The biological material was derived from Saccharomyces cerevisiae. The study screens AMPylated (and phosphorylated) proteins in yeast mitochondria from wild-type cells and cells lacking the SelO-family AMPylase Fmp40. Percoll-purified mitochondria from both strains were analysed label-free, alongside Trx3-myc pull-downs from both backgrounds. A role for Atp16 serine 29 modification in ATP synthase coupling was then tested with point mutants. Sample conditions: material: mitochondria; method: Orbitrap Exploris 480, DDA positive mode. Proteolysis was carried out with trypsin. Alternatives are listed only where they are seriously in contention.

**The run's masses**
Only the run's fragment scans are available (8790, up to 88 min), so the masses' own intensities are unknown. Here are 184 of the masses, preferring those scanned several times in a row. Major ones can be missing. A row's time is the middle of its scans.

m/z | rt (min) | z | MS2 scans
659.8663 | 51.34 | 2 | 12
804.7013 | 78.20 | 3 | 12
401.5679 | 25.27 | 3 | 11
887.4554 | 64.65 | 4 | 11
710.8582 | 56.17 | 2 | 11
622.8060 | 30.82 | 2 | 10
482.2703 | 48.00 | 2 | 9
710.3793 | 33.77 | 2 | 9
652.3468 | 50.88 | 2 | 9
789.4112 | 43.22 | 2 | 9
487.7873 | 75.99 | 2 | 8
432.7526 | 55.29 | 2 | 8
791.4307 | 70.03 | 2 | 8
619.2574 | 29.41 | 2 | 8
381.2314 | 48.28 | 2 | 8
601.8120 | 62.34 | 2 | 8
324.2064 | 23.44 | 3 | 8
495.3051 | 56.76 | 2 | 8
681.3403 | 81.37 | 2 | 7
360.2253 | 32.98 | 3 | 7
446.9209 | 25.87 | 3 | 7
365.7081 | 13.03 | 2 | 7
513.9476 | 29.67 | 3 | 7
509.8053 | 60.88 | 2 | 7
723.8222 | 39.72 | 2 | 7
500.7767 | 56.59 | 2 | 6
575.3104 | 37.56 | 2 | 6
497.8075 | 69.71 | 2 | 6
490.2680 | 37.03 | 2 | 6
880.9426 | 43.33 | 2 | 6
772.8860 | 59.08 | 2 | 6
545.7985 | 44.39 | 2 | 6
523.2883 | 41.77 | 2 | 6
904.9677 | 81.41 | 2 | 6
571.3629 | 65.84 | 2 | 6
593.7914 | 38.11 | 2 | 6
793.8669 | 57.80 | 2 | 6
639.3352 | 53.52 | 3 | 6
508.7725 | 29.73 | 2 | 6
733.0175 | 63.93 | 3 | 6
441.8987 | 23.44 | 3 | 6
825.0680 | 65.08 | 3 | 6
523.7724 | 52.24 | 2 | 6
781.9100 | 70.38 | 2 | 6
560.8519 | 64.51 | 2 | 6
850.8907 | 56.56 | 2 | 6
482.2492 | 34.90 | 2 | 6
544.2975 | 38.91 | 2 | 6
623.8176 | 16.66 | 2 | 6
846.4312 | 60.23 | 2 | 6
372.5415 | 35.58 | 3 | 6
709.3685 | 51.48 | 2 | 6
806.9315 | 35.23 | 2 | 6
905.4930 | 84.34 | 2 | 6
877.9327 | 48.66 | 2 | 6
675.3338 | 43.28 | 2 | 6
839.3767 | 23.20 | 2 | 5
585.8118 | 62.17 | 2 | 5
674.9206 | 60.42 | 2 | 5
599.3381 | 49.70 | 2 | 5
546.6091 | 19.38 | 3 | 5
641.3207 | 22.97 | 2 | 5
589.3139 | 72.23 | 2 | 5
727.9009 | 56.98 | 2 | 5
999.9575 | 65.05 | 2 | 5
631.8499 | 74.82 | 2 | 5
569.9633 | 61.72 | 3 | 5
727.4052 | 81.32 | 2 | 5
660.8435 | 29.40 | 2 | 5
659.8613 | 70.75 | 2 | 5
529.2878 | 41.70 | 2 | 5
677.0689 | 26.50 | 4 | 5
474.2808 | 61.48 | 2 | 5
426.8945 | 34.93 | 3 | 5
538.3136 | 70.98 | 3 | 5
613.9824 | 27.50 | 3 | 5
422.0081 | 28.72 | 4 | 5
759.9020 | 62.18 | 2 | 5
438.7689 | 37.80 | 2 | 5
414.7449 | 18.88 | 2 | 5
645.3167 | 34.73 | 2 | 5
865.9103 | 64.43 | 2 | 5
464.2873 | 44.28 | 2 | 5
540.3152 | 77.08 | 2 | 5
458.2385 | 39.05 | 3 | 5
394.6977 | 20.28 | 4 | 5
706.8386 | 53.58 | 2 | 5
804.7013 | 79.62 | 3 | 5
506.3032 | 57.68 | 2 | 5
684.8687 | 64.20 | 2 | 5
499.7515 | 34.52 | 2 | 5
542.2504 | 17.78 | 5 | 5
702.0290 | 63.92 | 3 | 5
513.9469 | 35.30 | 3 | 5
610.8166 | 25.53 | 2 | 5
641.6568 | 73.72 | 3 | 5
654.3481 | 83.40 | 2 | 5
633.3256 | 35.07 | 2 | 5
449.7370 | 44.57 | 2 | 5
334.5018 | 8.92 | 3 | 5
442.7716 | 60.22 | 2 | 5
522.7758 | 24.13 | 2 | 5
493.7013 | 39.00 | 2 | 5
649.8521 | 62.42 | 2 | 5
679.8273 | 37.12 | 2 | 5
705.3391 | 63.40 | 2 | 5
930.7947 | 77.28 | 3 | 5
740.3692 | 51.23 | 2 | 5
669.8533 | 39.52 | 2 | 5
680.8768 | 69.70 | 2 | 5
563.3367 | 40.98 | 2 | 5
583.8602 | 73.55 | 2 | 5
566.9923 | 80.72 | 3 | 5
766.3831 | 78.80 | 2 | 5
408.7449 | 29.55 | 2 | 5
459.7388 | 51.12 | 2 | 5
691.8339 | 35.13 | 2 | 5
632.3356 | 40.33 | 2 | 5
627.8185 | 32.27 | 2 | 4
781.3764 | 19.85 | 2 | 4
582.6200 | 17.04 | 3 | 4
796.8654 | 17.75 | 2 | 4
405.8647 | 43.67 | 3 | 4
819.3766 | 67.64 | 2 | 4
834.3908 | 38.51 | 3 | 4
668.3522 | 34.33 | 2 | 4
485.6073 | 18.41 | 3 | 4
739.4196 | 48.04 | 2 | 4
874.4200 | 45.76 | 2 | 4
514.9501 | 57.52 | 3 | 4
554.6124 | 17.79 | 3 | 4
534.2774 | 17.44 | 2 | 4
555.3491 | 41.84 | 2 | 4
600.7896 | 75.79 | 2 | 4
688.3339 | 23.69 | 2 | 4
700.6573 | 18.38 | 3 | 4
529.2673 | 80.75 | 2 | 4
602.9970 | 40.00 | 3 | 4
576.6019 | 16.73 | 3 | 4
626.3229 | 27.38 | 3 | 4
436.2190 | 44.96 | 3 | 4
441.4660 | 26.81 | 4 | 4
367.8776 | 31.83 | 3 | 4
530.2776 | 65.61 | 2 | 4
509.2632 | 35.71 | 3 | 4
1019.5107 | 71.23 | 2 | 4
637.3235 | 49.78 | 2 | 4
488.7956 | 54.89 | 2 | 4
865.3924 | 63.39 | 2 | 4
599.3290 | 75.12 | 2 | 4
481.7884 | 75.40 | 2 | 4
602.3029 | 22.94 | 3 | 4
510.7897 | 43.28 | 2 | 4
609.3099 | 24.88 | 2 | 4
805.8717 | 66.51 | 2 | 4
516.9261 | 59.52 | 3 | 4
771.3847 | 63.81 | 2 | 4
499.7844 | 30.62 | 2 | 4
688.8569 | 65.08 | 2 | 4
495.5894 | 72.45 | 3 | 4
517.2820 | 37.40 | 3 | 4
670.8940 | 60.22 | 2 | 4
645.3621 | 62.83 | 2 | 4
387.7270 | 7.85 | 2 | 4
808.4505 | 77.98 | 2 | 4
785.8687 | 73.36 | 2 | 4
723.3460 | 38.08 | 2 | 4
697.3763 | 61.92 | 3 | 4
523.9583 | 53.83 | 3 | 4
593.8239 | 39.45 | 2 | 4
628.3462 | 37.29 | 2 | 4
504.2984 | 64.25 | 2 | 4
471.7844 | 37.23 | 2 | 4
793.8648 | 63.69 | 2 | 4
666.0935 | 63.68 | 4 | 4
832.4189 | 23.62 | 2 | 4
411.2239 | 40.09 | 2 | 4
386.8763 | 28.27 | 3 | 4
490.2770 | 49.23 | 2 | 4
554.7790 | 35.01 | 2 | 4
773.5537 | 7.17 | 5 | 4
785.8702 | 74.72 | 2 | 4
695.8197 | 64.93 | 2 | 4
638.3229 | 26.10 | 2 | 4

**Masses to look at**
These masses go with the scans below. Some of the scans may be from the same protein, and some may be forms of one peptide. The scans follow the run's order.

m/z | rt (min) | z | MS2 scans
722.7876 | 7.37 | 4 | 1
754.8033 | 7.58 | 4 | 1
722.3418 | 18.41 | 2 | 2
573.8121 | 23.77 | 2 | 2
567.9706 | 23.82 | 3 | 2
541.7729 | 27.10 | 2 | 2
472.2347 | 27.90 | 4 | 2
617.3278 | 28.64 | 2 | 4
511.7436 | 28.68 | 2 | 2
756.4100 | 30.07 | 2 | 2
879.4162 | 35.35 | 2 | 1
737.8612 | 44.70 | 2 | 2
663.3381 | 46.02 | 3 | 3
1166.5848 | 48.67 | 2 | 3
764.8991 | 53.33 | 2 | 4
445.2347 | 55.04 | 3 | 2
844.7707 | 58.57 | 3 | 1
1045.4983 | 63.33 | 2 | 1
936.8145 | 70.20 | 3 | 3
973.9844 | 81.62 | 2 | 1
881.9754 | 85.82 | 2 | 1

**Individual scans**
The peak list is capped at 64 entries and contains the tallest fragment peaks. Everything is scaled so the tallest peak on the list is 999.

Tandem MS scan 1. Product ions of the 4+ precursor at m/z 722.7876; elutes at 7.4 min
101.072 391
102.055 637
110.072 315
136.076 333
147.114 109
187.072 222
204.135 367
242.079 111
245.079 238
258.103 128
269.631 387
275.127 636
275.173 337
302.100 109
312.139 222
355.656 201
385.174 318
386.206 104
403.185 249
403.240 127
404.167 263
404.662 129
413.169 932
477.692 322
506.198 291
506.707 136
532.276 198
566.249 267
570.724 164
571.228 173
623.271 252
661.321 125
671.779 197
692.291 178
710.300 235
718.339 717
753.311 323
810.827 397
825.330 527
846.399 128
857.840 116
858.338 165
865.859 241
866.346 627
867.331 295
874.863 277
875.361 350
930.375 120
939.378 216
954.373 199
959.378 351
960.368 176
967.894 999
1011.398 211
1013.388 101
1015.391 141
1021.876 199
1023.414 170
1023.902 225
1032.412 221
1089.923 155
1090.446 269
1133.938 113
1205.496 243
Putative IDs:
#1 HHQYGSDEGEQDYHDDEQGEEQAGK [0.99]
Identified fragments:
* 147.114 = y_1
* 204.135 = y_2
* 275.173 = y_3
* 532.276 = y_5
* 661.321 = y_6
* 718.339 = y_7
* 846.399 = y_8
* 1205.496 = y_11
* 671.779 = y_12++
* 753.311 = y_13++
* 810.827 = y_14++
* 874.863 = y_15++
* 939.378 = y_16++
* 967.894 = y_17++
* 1032.412 = y_18++
* 1089.923 = y_19++
* 275.127 = b_2
* 403.185 = b_3
* 566.249 = b_4
* 623.271 = b_5
* 312.139 = b_5++
* 710.300 = b_6
* 355.656 = b_6++
* 825.330 = b_7
* 413.169 = b_7++
* 954.373 = b_8
* 477.692 = b_8++
* 1011.398 = b_9
* 506.198 = b_9++
* 570.724 = b_10++
* 1021.876 = b_17++
* 386.206 = y_4-NH3
* 865.859 = y_15-H2O++
* 866.346 = y_15-NH3++
* 930.375 = y_16-H2O++
* 959.378 = y_17-NH3++
* 1023.414 = y_18-H2O++
* 1023.902 = y_18-NH3++
* 385.174 = b_3-H2O
* 692.291 = b_6-H2O
* 404.167 = b_7-H2O++
* 187.072 = internal-EG
* 245.079 = internal-DE
* 302.100 = internal-DEG
* 101.072 = imm. Q
* 102.055 = imm. E
* 110.072 = imm. H
* 136.076 = imm. Y
* 571.228 = b_10++ iso1
* 875.361 = y_15++ iso1

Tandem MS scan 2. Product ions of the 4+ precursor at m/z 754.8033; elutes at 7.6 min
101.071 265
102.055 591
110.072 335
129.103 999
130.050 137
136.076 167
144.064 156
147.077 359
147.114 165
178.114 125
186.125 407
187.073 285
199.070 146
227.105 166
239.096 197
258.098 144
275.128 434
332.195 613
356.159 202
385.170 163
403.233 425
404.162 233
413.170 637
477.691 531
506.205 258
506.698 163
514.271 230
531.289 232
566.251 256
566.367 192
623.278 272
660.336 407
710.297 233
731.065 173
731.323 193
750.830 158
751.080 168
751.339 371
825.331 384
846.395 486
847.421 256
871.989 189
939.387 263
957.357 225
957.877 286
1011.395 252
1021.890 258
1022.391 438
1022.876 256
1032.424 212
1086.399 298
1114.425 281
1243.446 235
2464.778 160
Relative to scan 1, the neutral mass is about 128.06 Da heavier. Shared peaks include that scan's b_5, b_6, b_7, b_7++, b_8++, b_9, b_9++ and b_17++. Moved by the same mass: scan 1's y_2 to 332.195 (y_3 here), y_3 to 403.233 (y_4 here), y_5 to 660.336 (y_6 here), y_7 to 846.395 (y_8 here).
Putative IDs:
#1 HHQYGSDEGEQDYHDDEQGEEQAGKQ [0.99]
Identified fragments:
* 147.077 = y_1
* 332.195 = y_3
* 403.233 = y_4
* 531.289 = y_5
* 660.336 = y_6
* 846.395 = y_8
* 275.128 = b_2
* 566.251 = b_4
* 623.278 = b_5
* 710.297 = b_6
* 825.331 = b_7
* 413.170 = b_7++
* 477.691 = b_8++
* 1011.395 = b_9
* 506.205 = b_9++
* 957.357 = b_16++
* 1021.890 = b_17++
* 1114.425 = b_19++
* 1243.446 = b_21++
* 871.989 = b_22+++
* 130.050 = y_1-NH3
* 514.271 = y_5-NH3
* 385.170 = b_3-H2O
* 404.162 = b_7-H2O++
* 186.125 = internal-GK
* 187.073 = internal-EG
* 101.071 = imm. Q
* 102.055 = imm. E
* 110.072 = imm. H
* 136.076 = imm. Y
* 1022.391 = b_17++ iso1

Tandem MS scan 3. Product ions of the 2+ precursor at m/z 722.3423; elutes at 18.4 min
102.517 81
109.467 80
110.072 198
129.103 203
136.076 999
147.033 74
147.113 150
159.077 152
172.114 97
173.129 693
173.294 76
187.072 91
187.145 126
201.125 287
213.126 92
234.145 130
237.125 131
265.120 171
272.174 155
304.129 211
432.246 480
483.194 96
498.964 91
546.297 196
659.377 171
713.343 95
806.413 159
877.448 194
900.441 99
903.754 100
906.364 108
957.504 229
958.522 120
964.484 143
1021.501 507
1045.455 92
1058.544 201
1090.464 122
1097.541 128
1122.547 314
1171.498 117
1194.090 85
Putative IDs:
#1 ASYTGSAM(ox)INPTSK [0.99]
Identified fragments:
* 147.113 = y_1
* 234.145 = y_2
* 432.246 = y_4
* 659.377 = y_6
* 806.413 = y_7
* 877.448 = y_8
* 964.484 = y_9
* 1021.501 = y_10
* 1122.547 = y_11
* 159.077 = b_2
* 129.103 = y_1-H2O
* 957.504 = y_10-CH4SO
* 304.129 = b_3-H2O
* 713.343 = prec-H2O++
* 237.125 = internal-YT-CO
* 265.120 = internal-YT
* 136.076 = imm. Y

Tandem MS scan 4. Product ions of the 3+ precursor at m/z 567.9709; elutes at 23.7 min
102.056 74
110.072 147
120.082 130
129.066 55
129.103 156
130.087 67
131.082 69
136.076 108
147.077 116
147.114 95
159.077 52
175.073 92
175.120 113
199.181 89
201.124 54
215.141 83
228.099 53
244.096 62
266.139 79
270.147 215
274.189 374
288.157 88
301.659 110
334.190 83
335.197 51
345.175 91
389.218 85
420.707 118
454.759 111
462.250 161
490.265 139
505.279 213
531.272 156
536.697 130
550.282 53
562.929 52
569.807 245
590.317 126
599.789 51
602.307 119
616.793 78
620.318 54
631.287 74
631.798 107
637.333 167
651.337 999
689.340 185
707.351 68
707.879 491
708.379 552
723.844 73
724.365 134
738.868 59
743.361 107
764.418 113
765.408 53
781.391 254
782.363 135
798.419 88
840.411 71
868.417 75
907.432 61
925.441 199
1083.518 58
Putative IDs:
#1 SSIIYETPAPSRQPR [0.99]
Identified fragments:
* 175.120 = y_1
* 454.759 = y_8++
* 505.279 = y_9++
* 569.807 = y_10++
* 651.337 = y_11++
* 707.879 = y_12++
* 764.418 = y_13++
* 175.073 = b_2
* 288.157 = b_3
* 270.147 = b_3-H2O
* 707.351 = b_13-NH3++
* 147.077 = a_2
* 102.056 = imm. E
* 136.076 = imm. Y
* 708.379 = y_12++ iso1

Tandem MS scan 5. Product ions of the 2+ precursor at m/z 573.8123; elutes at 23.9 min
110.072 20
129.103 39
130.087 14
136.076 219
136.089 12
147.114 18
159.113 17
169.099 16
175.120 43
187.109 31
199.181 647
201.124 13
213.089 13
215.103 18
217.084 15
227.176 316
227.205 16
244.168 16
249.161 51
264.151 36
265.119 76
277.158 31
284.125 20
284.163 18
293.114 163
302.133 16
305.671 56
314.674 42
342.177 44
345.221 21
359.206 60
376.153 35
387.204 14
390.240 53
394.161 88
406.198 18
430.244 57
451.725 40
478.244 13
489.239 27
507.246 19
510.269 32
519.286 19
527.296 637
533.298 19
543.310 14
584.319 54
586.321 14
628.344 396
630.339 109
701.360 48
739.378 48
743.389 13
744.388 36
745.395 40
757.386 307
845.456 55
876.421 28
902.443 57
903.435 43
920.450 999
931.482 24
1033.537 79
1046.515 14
Putative IDs:
#1 IIYETPAPSR [0.99]
Identified fragments:
* 175.120 = y_1
* 359.206 = y_3
* 430.244 = y_4
* 527.296 = y_5
* 264.151 = y_5++
* 628.344 = y_6
* 314.674 = y_6++
* 757.386 = y_7
* 920.450 = y_8
* 1033.537 = y_9
* 227.176 = b_2
* 390.240 = b_3
* 519.286 = b_4
* 342.177 = y_3-NH3
* 510.269 = y_5-NH3
* 305.671 = y_6-H2O++
* 739.378 = y_7-H2O
* 902.443 = y_8-H2O
* 451.725 = y_8-H2O++
* 199.181 = a_2
* 169.099 = internal-PA
* 249.161 = internal-IY-CO
* 265.119 = internal-YE-CO
* 277.158 = internal-IY
* 293.114 = internal-YE
* 376.153 = internal-YET-H2O
* 394.161 = internal-YET
* 406.198 = internal-IYE
* 507.246 = internal-IYET
* 136.076 = imm. Y

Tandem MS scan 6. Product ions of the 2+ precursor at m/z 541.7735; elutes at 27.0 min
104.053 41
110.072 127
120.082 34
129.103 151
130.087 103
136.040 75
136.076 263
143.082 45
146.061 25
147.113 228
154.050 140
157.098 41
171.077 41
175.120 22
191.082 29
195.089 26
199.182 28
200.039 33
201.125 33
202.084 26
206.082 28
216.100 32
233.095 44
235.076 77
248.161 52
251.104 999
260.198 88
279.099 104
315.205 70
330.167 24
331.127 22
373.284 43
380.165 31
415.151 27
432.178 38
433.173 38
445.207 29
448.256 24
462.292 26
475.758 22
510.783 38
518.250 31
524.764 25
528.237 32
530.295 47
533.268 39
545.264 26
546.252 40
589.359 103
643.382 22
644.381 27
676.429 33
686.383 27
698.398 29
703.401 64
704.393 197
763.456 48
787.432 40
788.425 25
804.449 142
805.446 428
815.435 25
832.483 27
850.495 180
Putative IDs:
#1 DYTNSEIIK [0.99]
Identified fragments:
* 147.113 = y_1
* 260.198 = y_2
* 373.284 = y_3
* 589.359 = y_5
* 703.401 = y_6
* 804.449 = y_7
* 279.099 = b_2
* 129.103 = y_1-H2O
* 130.087 = y_1-NH3
* 251.104 = a_2
* 202.084 = internal-NS
* 216.100 = internal-TN
* 330.167 = internal-SEI
* 331.127 = internal-NSE
* 432.178 = internal-TNSE
* 136.076 = imm. Y

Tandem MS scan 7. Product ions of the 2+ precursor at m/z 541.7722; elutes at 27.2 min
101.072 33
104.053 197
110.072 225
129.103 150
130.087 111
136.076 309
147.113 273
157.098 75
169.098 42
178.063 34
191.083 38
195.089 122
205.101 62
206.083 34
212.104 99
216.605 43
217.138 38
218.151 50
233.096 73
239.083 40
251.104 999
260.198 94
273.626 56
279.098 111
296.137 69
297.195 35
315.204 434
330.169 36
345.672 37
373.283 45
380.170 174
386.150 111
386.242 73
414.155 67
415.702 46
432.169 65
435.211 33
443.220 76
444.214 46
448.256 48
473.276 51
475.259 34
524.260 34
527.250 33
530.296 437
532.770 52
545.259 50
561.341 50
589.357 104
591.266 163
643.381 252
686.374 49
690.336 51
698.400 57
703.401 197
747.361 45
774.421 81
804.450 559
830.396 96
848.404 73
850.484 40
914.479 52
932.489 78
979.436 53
The same precursor as scan 6 and at about the same time. The peaks in common include that scan's b_2, y_1, y_2, y_3, y_5, y_6 and y_7.
Putative IDs:
#1 DYTNSEIIK [0.99]
Identified fragments:
* 147.113 = y_1
* 260.198 = y_2
* 373.283 = y_3
* 589.357 = y_5
* 703.401 = y_6
* 804.450 = y_7
* 279.098 = b_2
* 129.103 = y_1-H2O
* 130.087 = y_1-NH3
* 686.374 = y_6-NH3
* 475.259 = y_8-H2O++
* 251.104 = a_2
* 532.770 = prec-H2O++
* 330.169 = internal-SEI
* 444.214 = internal-NSEI
* 136.076 = imm. Y

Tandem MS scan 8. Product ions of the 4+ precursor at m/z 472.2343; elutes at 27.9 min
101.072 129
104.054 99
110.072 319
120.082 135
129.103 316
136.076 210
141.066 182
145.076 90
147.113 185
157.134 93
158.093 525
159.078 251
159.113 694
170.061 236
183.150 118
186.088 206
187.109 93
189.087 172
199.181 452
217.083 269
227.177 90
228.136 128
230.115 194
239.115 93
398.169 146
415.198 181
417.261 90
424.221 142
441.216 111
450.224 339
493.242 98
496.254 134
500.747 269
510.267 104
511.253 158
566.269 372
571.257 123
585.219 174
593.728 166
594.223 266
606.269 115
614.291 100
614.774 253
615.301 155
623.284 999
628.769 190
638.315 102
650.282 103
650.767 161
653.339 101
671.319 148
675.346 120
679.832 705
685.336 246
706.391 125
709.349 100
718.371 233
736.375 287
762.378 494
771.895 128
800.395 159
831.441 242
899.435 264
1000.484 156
Putative IDs:
#1 NATGALLNMTHSEENRK [0.99]
Identified fragments:
* 147.113 = y_1
* 417.261 = y_3
* 675.346 = y_5
* 762.378 = y_6
* 899.435 = y_7
* 450.224 = y_7++
* 1000.484 = y_8
* 500.747 = y_8++
* 566.269 = y_9++
* 623.284 = y_10++
* 679.832 = y_11++
* 736.375 = y_12++
* 771.895 = y_13++
* 800.395 = y_14++
* 186.088 = b_2
* 415.198 = b_5
* 129.103 = y_1-H2O
* 441.216 = y_7-H2O++
* 614.291 = y_10-H2O++
* 614.774 = y_10-NH3++
* 671.319 = y_11-NH3++
* 398.169 = b_5-NH3
* 510.267 = b_6-H2O
* 511.253 = b_6-NH3
* 158.093 = a_2
* 141.066 = internal-TG-H2O
* 159.078 = internal-TG
* 189.087 = internal-SE-CO
* 199.181 = internal-LL-CO
* 217.083 = internal-SE
* 227.177 = internal-LL
* 228.136 = internal-LN
* 230.115 = internal-ATG
* 239.115 = internal-TH
* 104.054 = imm. M
* 110.072 = imm. H

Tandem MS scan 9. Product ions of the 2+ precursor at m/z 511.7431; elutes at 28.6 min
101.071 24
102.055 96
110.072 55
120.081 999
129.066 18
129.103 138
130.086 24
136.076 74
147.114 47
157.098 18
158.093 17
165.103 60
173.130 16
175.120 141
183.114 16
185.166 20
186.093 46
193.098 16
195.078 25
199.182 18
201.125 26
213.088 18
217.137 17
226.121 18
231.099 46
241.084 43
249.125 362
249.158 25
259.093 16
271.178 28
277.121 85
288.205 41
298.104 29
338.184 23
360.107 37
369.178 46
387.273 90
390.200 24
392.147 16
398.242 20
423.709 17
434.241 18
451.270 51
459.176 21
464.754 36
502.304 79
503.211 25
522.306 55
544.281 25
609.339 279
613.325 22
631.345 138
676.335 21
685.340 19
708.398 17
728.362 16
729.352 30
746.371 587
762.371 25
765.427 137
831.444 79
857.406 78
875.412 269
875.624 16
Putative IDs:
#1 FEDEDVIR [0.99]
Identified fragments:
* 175.120 = y_1
* 288.205 = y_2
* 387.273 = y_3
* 502.304 = y_4
* 631.345 = y_5
* 746.371 = y_6
* 875.412 = y_7
* 277.121 = b_2
* 392.147 = b_3
* 158.093 = y_1-NH3
* 271.178 = y_2-NH3
* 728.362 = y_6-H2O
* 729.352 = y_6-NH3
* 857.406 = y_7-H2O
* 249.125 = a_2
* 360.107 = internal-DED
* 459.176 = internal-DEDV
* 102.055 = imm. E
* 120.081 = imm. F

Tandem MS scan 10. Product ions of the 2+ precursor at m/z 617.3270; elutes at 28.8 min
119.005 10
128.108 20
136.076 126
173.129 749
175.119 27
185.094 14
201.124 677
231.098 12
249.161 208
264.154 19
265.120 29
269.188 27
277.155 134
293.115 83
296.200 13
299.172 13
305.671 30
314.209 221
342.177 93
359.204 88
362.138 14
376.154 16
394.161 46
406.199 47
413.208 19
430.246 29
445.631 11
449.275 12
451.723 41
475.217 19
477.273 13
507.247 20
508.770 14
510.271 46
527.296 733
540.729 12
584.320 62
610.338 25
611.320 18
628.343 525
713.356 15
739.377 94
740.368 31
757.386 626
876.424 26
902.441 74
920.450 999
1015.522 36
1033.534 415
Compared with scan 5, the neutral mass is about 87.03 Da heavier. Shared peaks include that scan's y_3, y_4, y_5, y_5++, y_6, y_7, y_8 and y_9. Moved by the same mass: that scan's b_2 to 314.209 (b_3 here), b_3 to 477.273 (b_4 here).
Putative IDs:
#1 SIIYETPAPSR [0.99]
Identified fragments:
* 175.119 = y_1
* 359.204 = y_3
* 430.246 = y_4
* 527.296 = y_5
* 264.154 = y_5++
* 628.343 = y_6
* 757.386 = y_7
* 920.450 = y_8
* 1033.534 = y_9
* 201.124 = b_2
* 314.209 = b_3
* 477.273 = b_4
* 342.177 = y_3-NH3
* 510.271 = y_5-NH3
* 610.338 = y_6-H2O
* 611.320 = y_6-NH3
* 305.671 = y_6-H2O++
* 739.377 = y_7-H2O
* 902.441 = y_8-H2O
* 451.723 = y_8-H2O++
* 1015.522 = y_9-H2O
* 296.200 = b_3-H2O
* 173.129 = a_2
* 449.275 = a_4
* 185.094 = internal-PS
* 231.098 = internal-ET
* 249.161 = internal-IY-CO
* 265.120 = internal-YE-CO
* 277.155 = internal-IY
* 293.115 = internal-YE
* 376.154 = internal-YET-H2O
* 394.161 = internal-YET
* 406.199 = internal-IYE
* 507.247 = internal-IYET
* 136.076 = imm. Y

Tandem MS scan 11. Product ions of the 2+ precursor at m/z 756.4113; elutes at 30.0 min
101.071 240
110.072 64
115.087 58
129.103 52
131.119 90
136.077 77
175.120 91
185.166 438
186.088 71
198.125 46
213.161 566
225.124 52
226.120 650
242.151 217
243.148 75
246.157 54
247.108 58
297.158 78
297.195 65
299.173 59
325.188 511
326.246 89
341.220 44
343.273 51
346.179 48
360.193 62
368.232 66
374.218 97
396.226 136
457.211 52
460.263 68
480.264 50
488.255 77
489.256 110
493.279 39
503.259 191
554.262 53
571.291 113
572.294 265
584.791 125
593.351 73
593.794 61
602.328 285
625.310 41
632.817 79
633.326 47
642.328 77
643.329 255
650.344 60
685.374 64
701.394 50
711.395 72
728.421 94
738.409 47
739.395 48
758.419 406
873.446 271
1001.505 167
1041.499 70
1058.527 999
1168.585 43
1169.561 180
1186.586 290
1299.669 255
Putative IDs:
#1 IVLQGQDGVVEQAR [0.99]
Identified fragments:
* 175.120 = y_1
* 246.157 = y_2
* 374.218 = y_3
* 503.259 = y_4
* 602.328 = y_5
* 701.394 = y_6
* 758.419 = y_7
* 873.446 = y_8
* 1001.505 = y_9
* 1058.527 = y_10
* 1186.586 = y_11
* 593.794 = y_11++
* 1299.669 = y_12
* 650.344 = y_12++
* 213.161 = b_2
* 326.246 = b_3
* 1041.499 = y_10-NH3
* 1168.585 = y_11-H2O
* 1169.561 = y_11-NH3
* 584.791 = y_11-H2O++
* 185.166 = a_2
* 186.088 = internal-QG
* 242.151 = internal-LQ
* 299.173 = internal-LQG
* 341.220 = internal-VLQ
* 101.071 = imm. Q

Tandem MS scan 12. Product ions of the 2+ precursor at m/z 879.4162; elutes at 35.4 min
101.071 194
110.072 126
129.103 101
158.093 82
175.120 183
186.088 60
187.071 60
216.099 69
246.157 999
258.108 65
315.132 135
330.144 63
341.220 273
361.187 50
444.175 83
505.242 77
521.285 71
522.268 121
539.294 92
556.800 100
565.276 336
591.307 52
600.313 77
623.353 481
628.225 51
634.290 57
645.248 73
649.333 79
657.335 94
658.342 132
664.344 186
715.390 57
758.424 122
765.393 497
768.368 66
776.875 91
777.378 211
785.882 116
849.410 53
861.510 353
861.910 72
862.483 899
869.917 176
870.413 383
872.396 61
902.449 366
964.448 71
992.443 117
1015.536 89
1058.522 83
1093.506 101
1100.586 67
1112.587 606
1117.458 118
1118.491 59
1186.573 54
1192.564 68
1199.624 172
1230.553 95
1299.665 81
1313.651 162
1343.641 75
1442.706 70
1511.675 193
Against scan 8, the neutral mass is about 128.09 Da lighter. Recurring here: scan 8's b_2. Shifted by that mass: that scan's y_6 to 634.290 (y_5 here), y_8 to 872.396 (y_7 here).
Putative IDs:
#1 NATGALLNMTHSEENR [0.80]
Identified fragments:
* 175.120 = y_1
* 634.290 = y_5
* 872.396 = y_7
* 1117.458 = y_9
* 1230.553 = y_10
* 1343.641 = y_11
* 186.088 = b_2
* 623.353 = b_7-H2O
* 158.093 = a_2
* 870.413 = prec-H2O++
* 110.072 = imm. H

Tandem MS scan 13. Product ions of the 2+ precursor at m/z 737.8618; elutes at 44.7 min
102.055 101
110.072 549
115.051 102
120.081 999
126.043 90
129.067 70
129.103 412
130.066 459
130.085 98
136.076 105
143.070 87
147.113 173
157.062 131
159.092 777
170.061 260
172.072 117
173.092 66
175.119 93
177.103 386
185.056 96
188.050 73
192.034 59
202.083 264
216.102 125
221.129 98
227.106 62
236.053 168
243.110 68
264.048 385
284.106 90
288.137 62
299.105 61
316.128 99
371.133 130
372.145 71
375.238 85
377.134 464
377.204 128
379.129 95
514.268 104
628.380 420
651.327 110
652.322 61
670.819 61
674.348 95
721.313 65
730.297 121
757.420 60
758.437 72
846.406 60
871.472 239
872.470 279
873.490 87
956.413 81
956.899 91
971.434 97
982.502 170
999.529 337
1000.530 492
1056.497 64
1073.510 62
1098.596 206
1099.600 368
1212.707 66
Putative IDs:
#1 NC(mmts)LVQNEPGVLSR [0.99]
Identified fragments:
* 175.119 = y_1
* 375.238 = y_3
* 628.380 = y_6
* 757.420 = y_7
* 871.472 = y_8
* 999.529 = y_9
* 1098.596 = y_10
* 264.048 = b_2
* 377.134 = b_3
* 982.502 = y_9-NH3
* 236.053 = a_2
* 102.055 = imm. E

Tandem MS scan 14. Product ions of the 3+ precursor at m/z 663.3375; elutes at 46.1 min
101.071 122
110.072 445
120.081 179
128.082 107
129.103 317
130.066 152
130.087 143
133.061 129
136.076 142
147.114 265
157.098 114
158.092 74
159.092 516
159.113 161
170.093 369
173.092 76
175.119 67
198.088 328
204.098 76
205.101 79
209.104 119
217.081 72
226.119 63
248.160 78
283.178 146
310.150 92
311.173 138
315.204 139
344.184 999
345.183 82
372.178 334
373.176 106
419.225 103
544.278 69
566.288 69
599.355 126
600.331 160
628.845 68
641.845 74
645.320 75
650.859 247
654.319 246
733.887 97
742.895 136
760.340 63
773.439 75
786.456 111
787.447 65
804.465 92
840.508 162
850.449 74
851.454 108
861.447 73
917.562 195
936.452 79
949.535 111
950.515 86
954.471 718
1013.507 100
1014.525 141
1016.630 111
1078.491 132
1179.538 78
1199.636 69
Putative IDs:
#1 HATRPPLPTLDTPSWNAN [0.85]
Identified fragments:
* 133.061 = y_1
* 204.098 = y_2
* 209.104 = b_2
* 310.150 = b_3
* 773.439 = b_7
* 1199.636 = b_11
* 600.331 = b_11++
* 650.859 = b_12++
* 742.895 = b_14++
* 641.845 = b_12-H2O++
* 733.887 = b_14-H2O++
* 110.072 = imm. H
* 159.092 = imm. W

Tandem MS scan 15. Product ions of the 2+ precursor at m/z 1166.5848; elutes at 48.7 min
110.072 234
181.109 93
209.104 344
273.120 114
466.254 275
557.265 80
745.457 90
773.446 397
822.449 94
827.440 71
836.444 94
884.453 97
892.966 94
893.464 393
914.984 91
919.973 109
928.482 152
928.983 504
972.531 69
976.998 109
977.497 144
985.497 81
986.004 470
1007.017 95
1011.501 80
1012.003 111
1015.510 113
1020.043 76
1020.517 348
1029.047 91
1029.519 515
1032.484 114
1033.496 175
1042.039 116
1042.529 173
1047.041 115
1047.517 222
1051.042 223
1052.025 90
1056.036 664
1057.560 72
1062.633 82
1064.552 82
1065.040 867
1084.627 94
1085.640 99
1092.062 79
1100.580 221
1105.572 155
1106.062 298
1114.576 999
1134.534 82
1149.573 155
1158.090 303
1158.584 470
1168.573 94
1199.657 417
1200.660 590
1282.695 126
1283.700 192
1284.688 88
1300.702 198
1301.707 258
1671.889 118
Relative to scan 14, this peptide measures about 344.16 Da heavier. The peaks in common include that scan's b_2, b_7 and b_11.
Putative IDs:
#1 HATRPPLPTLDTPSWNANSAVS [0.99]
Identified fragments:
* 1032.484 = y_10
* 1012.003 = y_19++
* 209.104 = b_2
* 466.254 = b_4
* 773.446 = b_7
* 1084.627 = b_10
* 1199.657 = b_11
* 1300.702 = b_12
* 892.966 = b_16++
* 928.482 = b_17++
* 985.497 = b_18++
* 1064.552 = b_20++
* 1282.695 = b_12-H2O
* 884.453 = b_16-NH3++
* 919.973 = b_17-NH3++
* 976.998 = b_18-NH3++
* 1020.517 = b_19-NH3++
* 1056.036 = b_20-NH3++
* 1105.572 = b_21-NH3++
* 181.109 = a_2
* 1158.090 = prec-NH3++
* 273.120 = internal-ANS
* 110.072 = imm. H
* 977.497 = b_18-NH3++ iso1
* 1085.640 = b_10 iso1
* 1158.584 = prec-NH3++ iso1
* 1200.660 = b_11 iso1
* 1283.700 = b_12-H2O iso1
* 1301.707 = b_12 iso1

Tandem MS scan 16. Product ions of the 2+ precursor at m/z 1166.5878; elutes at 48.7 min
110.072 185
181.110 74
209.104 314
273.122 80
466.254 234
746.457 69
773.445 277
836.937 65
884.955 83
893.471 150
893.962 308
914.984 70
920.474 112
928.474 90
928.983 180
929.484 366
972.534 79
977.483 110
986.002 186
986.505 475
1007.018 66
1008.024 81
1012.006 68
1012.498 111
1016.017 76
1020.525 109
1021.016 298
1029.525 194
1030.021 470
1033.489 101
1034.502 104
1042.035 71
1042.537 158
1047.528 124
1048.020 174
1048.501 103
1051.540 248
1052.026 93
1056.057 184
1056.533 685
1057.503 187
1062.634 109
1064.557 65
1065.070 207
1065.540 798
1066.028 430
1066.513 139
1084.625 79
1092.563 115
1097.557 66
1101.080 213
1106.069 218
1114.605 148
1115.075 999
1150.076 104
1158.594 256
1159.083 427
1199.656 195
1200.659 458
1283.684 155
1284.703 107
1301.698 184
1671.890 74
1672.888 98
Same precursor as scan 15 and at about the same time. Recurring here: scan 15's b_2, b_4, b_7, b_10, b_11, b_17++ and y_19++.
Putative IDs:
#1 HATRPPLPTLDTPSWNANSAVS [0.70]
Identified fragments:
* 1012.006 = y_19++
* 209.104 = b_2
* 466.254 = b_4
* 773.445 = b_7
* 1084.625 = b_10
* 1199.656 = b_11
* 928.474 = b_17++
* 1283.684 = b_12-NH3
* 181.110 = a_2
* 110.072 = imm. H
* 928.983 = b_17++ iso1
* 929.484 = b_17++ iso2

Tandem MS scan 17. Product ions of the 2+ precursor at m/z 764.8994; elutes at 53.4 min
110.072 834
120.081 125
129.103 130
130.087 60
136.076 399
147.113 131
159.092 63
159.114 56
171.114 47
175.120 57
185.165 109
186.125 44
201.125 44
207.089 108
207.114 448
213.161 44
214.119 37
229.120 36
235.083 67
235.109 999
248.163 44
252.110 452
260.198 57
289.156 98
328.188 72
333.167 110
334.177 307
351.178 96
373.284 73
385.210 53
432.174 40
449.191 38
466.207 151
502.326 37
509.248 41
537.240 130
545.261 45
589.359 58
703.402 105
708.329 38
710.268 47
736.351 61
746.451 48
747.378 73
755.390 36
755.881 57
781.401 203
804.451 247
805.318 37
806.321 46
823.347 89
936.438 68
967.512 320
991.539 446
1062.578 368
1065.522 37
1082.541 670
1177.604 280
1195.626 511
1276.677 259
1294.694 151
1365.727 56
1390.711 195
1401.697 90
Relative to scan 6, this peptide measures about 446.25 Da heavier. The peaks in common include scan 6's y_1, y_2, y_3, y_5, y_6 and y_7.
Putative IDs:
#1 YAVLDYTNSEIIK [0.99]
Identified fragments:
* 147.113 = y_1
* 260.198 = y_2
* 373.284 = y_3
* 502.326 = y_4
* 589.359 = y_5
* 703.402 = y_6
* 804.451 = y_7
* 967.512 = y_8
* 1082.541 = y_9
* 1195.626 = y_10
* 1294.694 = y_11
* 1365.727 = y_12
* 235.109 = b_2
* 334.177 = b_3
* 129.103 = y_1-H2O
* 130.087 = y_1-NH3
* 1065.522 = y_9-NH3
* 1276.677 = y_11-H2O
* 207.114 = a_2
* 171.114 = internal-AV
* 185.165 = internal-VL-CO
* 201.125 = internal-LD-CO
* 213.161 = internal-VL
* 229.120 = internal-LD
* 328.188 = internal-VLD
* 432.174 = internal-TNSE
* 136.076 = imm. Y

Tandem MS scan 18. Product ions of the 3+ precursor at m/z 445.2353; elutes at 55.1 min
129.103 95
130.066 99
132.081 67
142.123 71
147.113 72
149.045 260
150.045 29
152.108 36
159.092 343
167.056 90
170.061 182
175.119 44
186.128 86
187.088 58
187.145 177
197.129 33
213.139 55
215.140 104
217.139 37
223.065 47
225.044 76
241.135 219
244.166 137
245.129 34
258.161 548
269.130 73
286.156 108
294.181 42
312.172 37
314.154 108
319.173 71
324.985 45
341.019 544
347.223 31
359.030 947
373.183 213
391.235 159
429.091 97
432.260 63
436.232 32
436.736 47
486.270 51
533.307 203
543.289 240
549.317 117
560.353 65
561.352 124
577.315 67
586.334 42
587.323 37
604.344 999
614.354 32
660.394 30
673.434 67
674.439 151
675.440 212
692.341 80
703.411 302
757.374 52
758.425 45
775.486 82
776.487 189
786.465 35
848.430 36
Putative IDs:
#1 RTDIGVDWPFK [0.99]
Identified fragments:
* 147.113 = y_1
* 294.181 = y_2
* 391.235 = y_3
* 577.315 = y_4
* 692.341 = y_5
* 848.430 = y_7
* 373.183 = b_3
* 486.270 = b_4
* 543.289 = b_5
* 129.103 = y_1-H2O
* 159.092 = imm. W

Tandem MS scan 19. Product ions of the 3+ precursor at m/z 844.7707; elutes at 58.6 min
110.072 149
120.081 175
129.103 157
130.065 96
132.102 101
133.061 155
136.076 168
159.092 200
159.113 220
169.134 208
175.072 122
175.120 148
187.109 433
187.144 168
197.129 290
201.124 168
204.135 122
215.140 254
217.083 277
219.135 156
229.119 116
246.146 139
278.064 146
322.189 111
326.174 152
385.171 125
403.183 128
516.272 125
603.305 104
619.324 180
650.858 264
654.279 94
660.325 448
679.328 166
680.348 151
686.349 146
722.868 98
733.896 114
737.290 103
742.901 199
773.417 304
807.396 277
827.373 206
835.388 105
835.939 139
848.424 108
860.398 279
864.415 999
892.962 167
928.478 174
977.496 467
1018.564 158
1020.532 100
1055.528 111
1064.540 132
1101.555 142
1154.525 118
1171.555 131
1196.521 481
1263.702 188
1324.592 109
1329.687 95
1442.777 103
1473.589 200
Against scan 15, this peptide measures about 200.14 Da heavier. Recurring here: scan 15's b_16++, b_17++ and b_20++.
Putative IDs:
#1 HATRPPLPTLDTPSWNANSAVSSI [0.90]
Identified fragments:
* 132.102 = y_1
* 219.135 = y_2
* 650.858 = b_12++
* 742.901 = b_14++
* 835.939 = b_15++
* 892.962 = b_16++
* 928.478 = b_17++
* 1064.540 = b_20++
* 201.124 = y_2-H2O
* 660.325 = y_7-NH3
* 733.896 = b_14-H2O++
* 1055.528 = b_20-H2O++
* 110.072 = imm. H
* 159.092 = imm. W

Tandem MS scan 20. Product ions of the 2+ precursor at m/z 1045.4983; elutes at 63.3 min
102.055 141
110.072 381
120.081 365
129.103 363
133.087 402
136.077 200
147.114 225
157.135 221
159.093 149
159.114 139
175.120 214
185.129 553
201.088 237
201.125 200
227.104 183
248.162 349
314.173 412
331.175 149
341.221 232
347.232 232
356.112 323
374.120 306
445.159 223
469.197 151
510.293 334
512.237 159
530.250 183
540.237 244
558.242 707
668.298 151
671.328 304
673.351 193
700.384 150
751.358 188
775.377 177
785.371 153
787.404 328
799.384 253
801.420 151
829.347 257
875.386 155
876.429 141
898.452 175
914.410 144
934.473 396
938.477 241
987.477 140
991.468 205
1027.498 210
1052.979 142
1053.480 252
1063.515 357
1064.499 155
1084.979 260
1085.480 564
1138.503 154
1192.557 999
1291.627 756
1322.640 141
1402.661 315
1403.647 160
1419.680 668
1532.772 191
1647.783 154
Putative IDs:
#1 LAEEDIQVEEFNYYVTK [0.99]
Identified fragments:
* 147.114 = y_1
* 248.162 = y_2
* 347.232 = y_3
* 510.293 = y_4
* 673.351 = y_5
* 787.404 = y_6
* 934.473 = y_7
* 1063.515 = y_8
* 1192.557 = y_9
* 1291.627 = y_10
* 1419.680 = y_11
* 1532.772 = y_12
* 1647.783 = y_13
* 185.129 = b_2
* 314.173 = b_3
* 558.242 = b_5
* 671.328 = b_6
* 799.384 = b_7
* 898.452 = b_8
* 1027.498 = b_9
* 129.103 = y_1-H2O
* 1402.661 = y_11-NH3
* 540.237 = b_5-H2O
* 157.135 = a_2
* 530.250 = a_5
* 201.088 = internal-AE
* 201.125 = internal-VT
* 341.221 = internal-IQV
* 356.112 = internal-EED-H2O
* 374.120 = internal-EED
* 445.159 = internal-AEED
* 102.055 = imm. E
* 120.081 = imm. F
* 136.077 = imm. Y

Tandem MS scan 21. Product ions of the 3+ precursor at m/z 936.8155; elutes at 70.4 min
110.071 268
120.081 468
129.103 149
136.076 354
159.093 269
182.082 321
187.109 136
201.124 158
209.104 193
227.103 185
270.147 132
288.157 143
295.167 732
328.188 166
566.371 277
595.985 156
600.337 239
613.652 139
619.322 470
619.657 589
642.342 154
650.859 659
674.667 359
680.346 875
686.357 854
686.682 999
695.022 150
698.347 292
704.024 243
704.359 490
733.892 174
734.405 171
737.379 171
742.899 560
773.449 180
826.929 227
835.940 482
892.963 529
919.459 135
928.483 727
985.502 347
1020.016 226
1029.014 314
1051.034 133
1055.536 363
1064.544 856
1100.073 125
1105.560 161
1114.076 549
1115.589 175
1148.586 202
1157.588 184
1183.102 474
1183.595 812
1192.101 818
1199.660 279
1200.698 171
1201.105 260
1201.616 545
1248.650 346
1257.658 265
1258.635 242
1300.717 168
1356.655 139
Compared with scan 19, this peptide measures about 276.13 Da heavier. The peaks in common include that scan's b_12++, b_14++, b_15++, b_16++, b_17++ and b_20++.
Putative IDs:
#1 HATRPPLPTLDTPSWNANSAVSSIIY [0.99]
Identified fragments:
* 182.082 = y_1
* 295.167 = y_2
* 209.104 = b_2
* 773.449 = b_7
* 1199.660 = b_11
* 600.337 = b_11++
* 1300.717 = b_12
* 650.859 = b_12++
* 742.899 = b_14++
* 835.940 = b_15++
* 892.963 = b_16++
* 928.483 = b_17++
* 985.502 = b_18++
* 1029.014 = b_19++
* 1064.544 = b_20++
* 1114.076 = b_21++
* 1157.588 = b_22++
* 1201.105 = b_23++
* 1257.658 = b_24++
* 734.405 = y_7-H2O
* 642.342 = b_6-H2O
* 733.892 = b_14-H2O++
* 826.929 = b_15-H2O++
* 1020.016 = b_19-H2O++
* 1055.536 = b_20-H2O++
* 1105.560 = b_21-NH3++
* 1148.586 = b_22-H2O++
* 1192.101 = b_23-H2O++
* 1248.650 = b_24-H2O++
* 187.109 = internal-VS
* 201.124 = internal-SI
* 270.147 = internal-SSI-H2O
* 288.157 = internal-SSI
* 110.071 = imm. H
* 136.076 = imm. Y
* 159.093 = imm. W
* 1201.616 = b_23++ iso1

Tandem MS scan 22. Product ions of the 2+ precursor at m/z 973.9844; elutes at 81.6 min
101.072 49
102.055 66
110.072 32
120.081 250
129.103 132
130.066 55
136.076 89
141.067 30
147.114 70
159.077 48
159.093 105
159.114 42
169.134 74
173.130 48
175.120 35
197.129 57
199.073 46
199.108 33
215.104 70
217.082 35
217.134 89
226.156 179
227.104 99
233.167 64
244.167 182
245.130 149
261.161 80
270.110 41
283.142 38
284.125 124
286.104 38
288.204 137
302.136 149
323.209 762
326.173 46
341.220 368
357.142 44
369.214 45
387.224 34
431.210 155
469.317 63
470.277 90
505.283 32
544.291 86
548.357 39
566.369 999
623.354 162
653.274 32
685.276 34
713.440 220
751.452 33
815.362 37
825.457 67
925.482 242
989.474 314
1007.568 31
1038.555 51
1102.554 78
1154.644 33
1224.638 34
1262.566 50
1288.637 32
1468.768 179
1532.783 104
Putative IDs:
#1 VDSIPFWLPQM(ox)DVDIR [0.99]
Identified fragments:
* 175.120 = y_1
* 288.204 = y_2
* 989.474 = y_8
* 1102.554 = y_9
* 1288.637 = y_10
* 1532.783 = y_12
* 215.104 = b_2
* 302.136 = b_3
* 925.482 = y_8-CH4SO
* 1038.555 = y_9-CH4SO
* 1224.638 = y_10-CH4SO
* 1468.768 = y_12-CH4SO
* 284.125 = b_3-H2O
* 101.072 = imm. Q
* 120.081 = imm. F
* 159.093 = imm. W

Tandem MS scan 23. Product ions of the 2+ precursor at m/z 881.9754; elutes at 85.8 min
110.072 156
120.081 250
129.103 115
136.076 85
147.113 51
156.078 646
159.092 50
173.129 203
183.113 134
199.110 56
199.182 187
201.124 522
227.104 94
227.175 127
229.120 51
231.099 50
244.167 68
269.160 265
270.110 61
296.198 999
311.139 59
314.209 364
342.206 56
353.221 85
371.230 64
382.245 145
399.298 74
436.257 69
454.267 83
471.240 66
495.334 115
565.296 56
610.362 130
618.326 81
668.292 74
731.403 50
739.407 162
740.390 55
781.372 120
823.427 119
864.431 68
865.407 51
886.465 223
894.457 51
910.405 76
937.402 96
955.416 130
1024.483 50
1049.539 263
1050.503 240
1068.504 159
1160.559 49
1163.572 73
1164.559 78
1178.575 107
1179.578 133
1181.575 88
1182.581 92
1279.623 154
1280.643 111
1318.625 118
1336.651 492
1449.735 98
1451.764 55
Putative IDs:
#1 ISLLGTEYFEDLLLH [0.90]
Identified fragments:
* 156.078 = y_1
* 269.160 = y_2
* 382.245 = y_3
* 495.334 = y_4
* 610.362 = y_5
* 739.407 = y_6
* 886.465 = y_7
* 1049.539 = y_8
* 1178.575 = y_9
* 1279.623 = y_10
* 1336.651 = y_11
* 1449.735 = y_12
* 201.124 = b_2
* 314.209 = b_3
* 1160.559 = y_9-H2O
* 1318.625 = y_11-H2O
* 183.113 = b_2-H2O
* 296.198 = b_3-H2O
* 173.129 = a_2
* 199.182 = internal-LL-CO
* 227.175 = internal-LL
* 229.120 = internal-DL
* 231.099 = internal-TE
* 311.139 = internal-YF
* 342.206 = internal-DLL
* 371.230 = internal-SLLG
* 110.072 = imm. H
* 120.081 = imm. F
* 136.076 = imm. Y
* 1179.578 = y_9 iso1

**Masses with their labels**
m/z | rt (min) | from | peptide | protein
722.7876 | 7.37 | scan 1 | HHQYGSDEGEQDYHDDEQGEEQAGK | HBT1
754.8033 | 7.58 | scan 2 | HHQYGSDEGEQDYHDDEQGEEQAGKQ | HBT1
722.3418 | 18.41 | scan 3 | ASYTGSAM(ox)INPTSK | RMD1
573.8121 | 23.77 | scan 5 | IIYETPAPSR | ILV6
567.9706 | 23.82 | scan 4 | SSIIYETPAPSRQPR | ILV6
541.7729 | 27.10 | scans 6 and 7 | DYTNSEIIK | ILV6
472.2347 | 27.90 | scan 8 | NATGALLNMTHSEENRK | VAC8
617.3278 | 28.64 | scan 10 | SIIYETPAPSR | ILV6
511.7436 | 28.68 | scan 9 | FEDEDVIR | RMD1
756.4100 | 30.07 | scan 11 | IVLQGQDGVVEQAR | ILV6
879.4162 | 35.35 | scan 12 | NATGALLNMTHSEENR (uncertain) | VAC8, if the peptide is right
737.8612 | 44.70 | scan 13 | NC(mmts)LVQNEPGVLSR | ILV6
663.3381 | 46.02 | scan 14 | HATRPPLPTLDTPSWNAN | ILV6
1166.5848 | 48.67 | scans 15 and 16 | HATRPPLPTLDTPSWNANSAVS | ILV6
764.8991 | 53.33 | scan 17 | YAVLDYTNSEIIK | ILV6
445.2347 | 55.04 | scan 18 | RTDIGVDWPFK | VTC4
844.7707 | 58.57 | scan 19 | HATRPPLPTLDTPSWNANSAVSSI | ILV6
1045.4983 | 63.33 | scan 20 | LAEEDIQVEEFNYYVTK | RMD1
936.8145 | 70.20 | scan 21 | HATRPPLPTLDTPSWNANSAVSSIIY | ILV6
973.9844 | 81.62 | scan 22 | VDSIPFWLPQM(ox)DVDIR | VTC4
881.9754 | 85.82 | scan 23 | ISLLGTEYFEDLLLH | ILV6

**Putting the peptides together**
- Scans 1 and 2: 2 peptides of Protein HBT1 (HBT1, Q07653). These scans cover residues 1000-1025 of its 1046 residues.
- Scans 3, 9 and 20: 3 peptides of Sporulation protein RMD1 (RMD1, Q03441). These scans cover residues 46-59, 181-188 and 238-254 of its 430 residues.
- Scans 4, 5, 6, 7, 10, 11, 13, 14, 15, 17, 19, 21 and 23: 12 peptides of Acetolactate synthase small subunit, mitochondrial (ILV6, P25605). These scans cover residues 40-75, 81-93, 123-136, 146-158 and 166-180 of its 309 residues. Scan 16 may belong here too.
- Scans 18 and 22: 2 peptides of Vacuolar transporter chaperone complex subunit 4 (VTC4, P47075). These scans cover residues 400-410 and 471-486 of its 721 residues.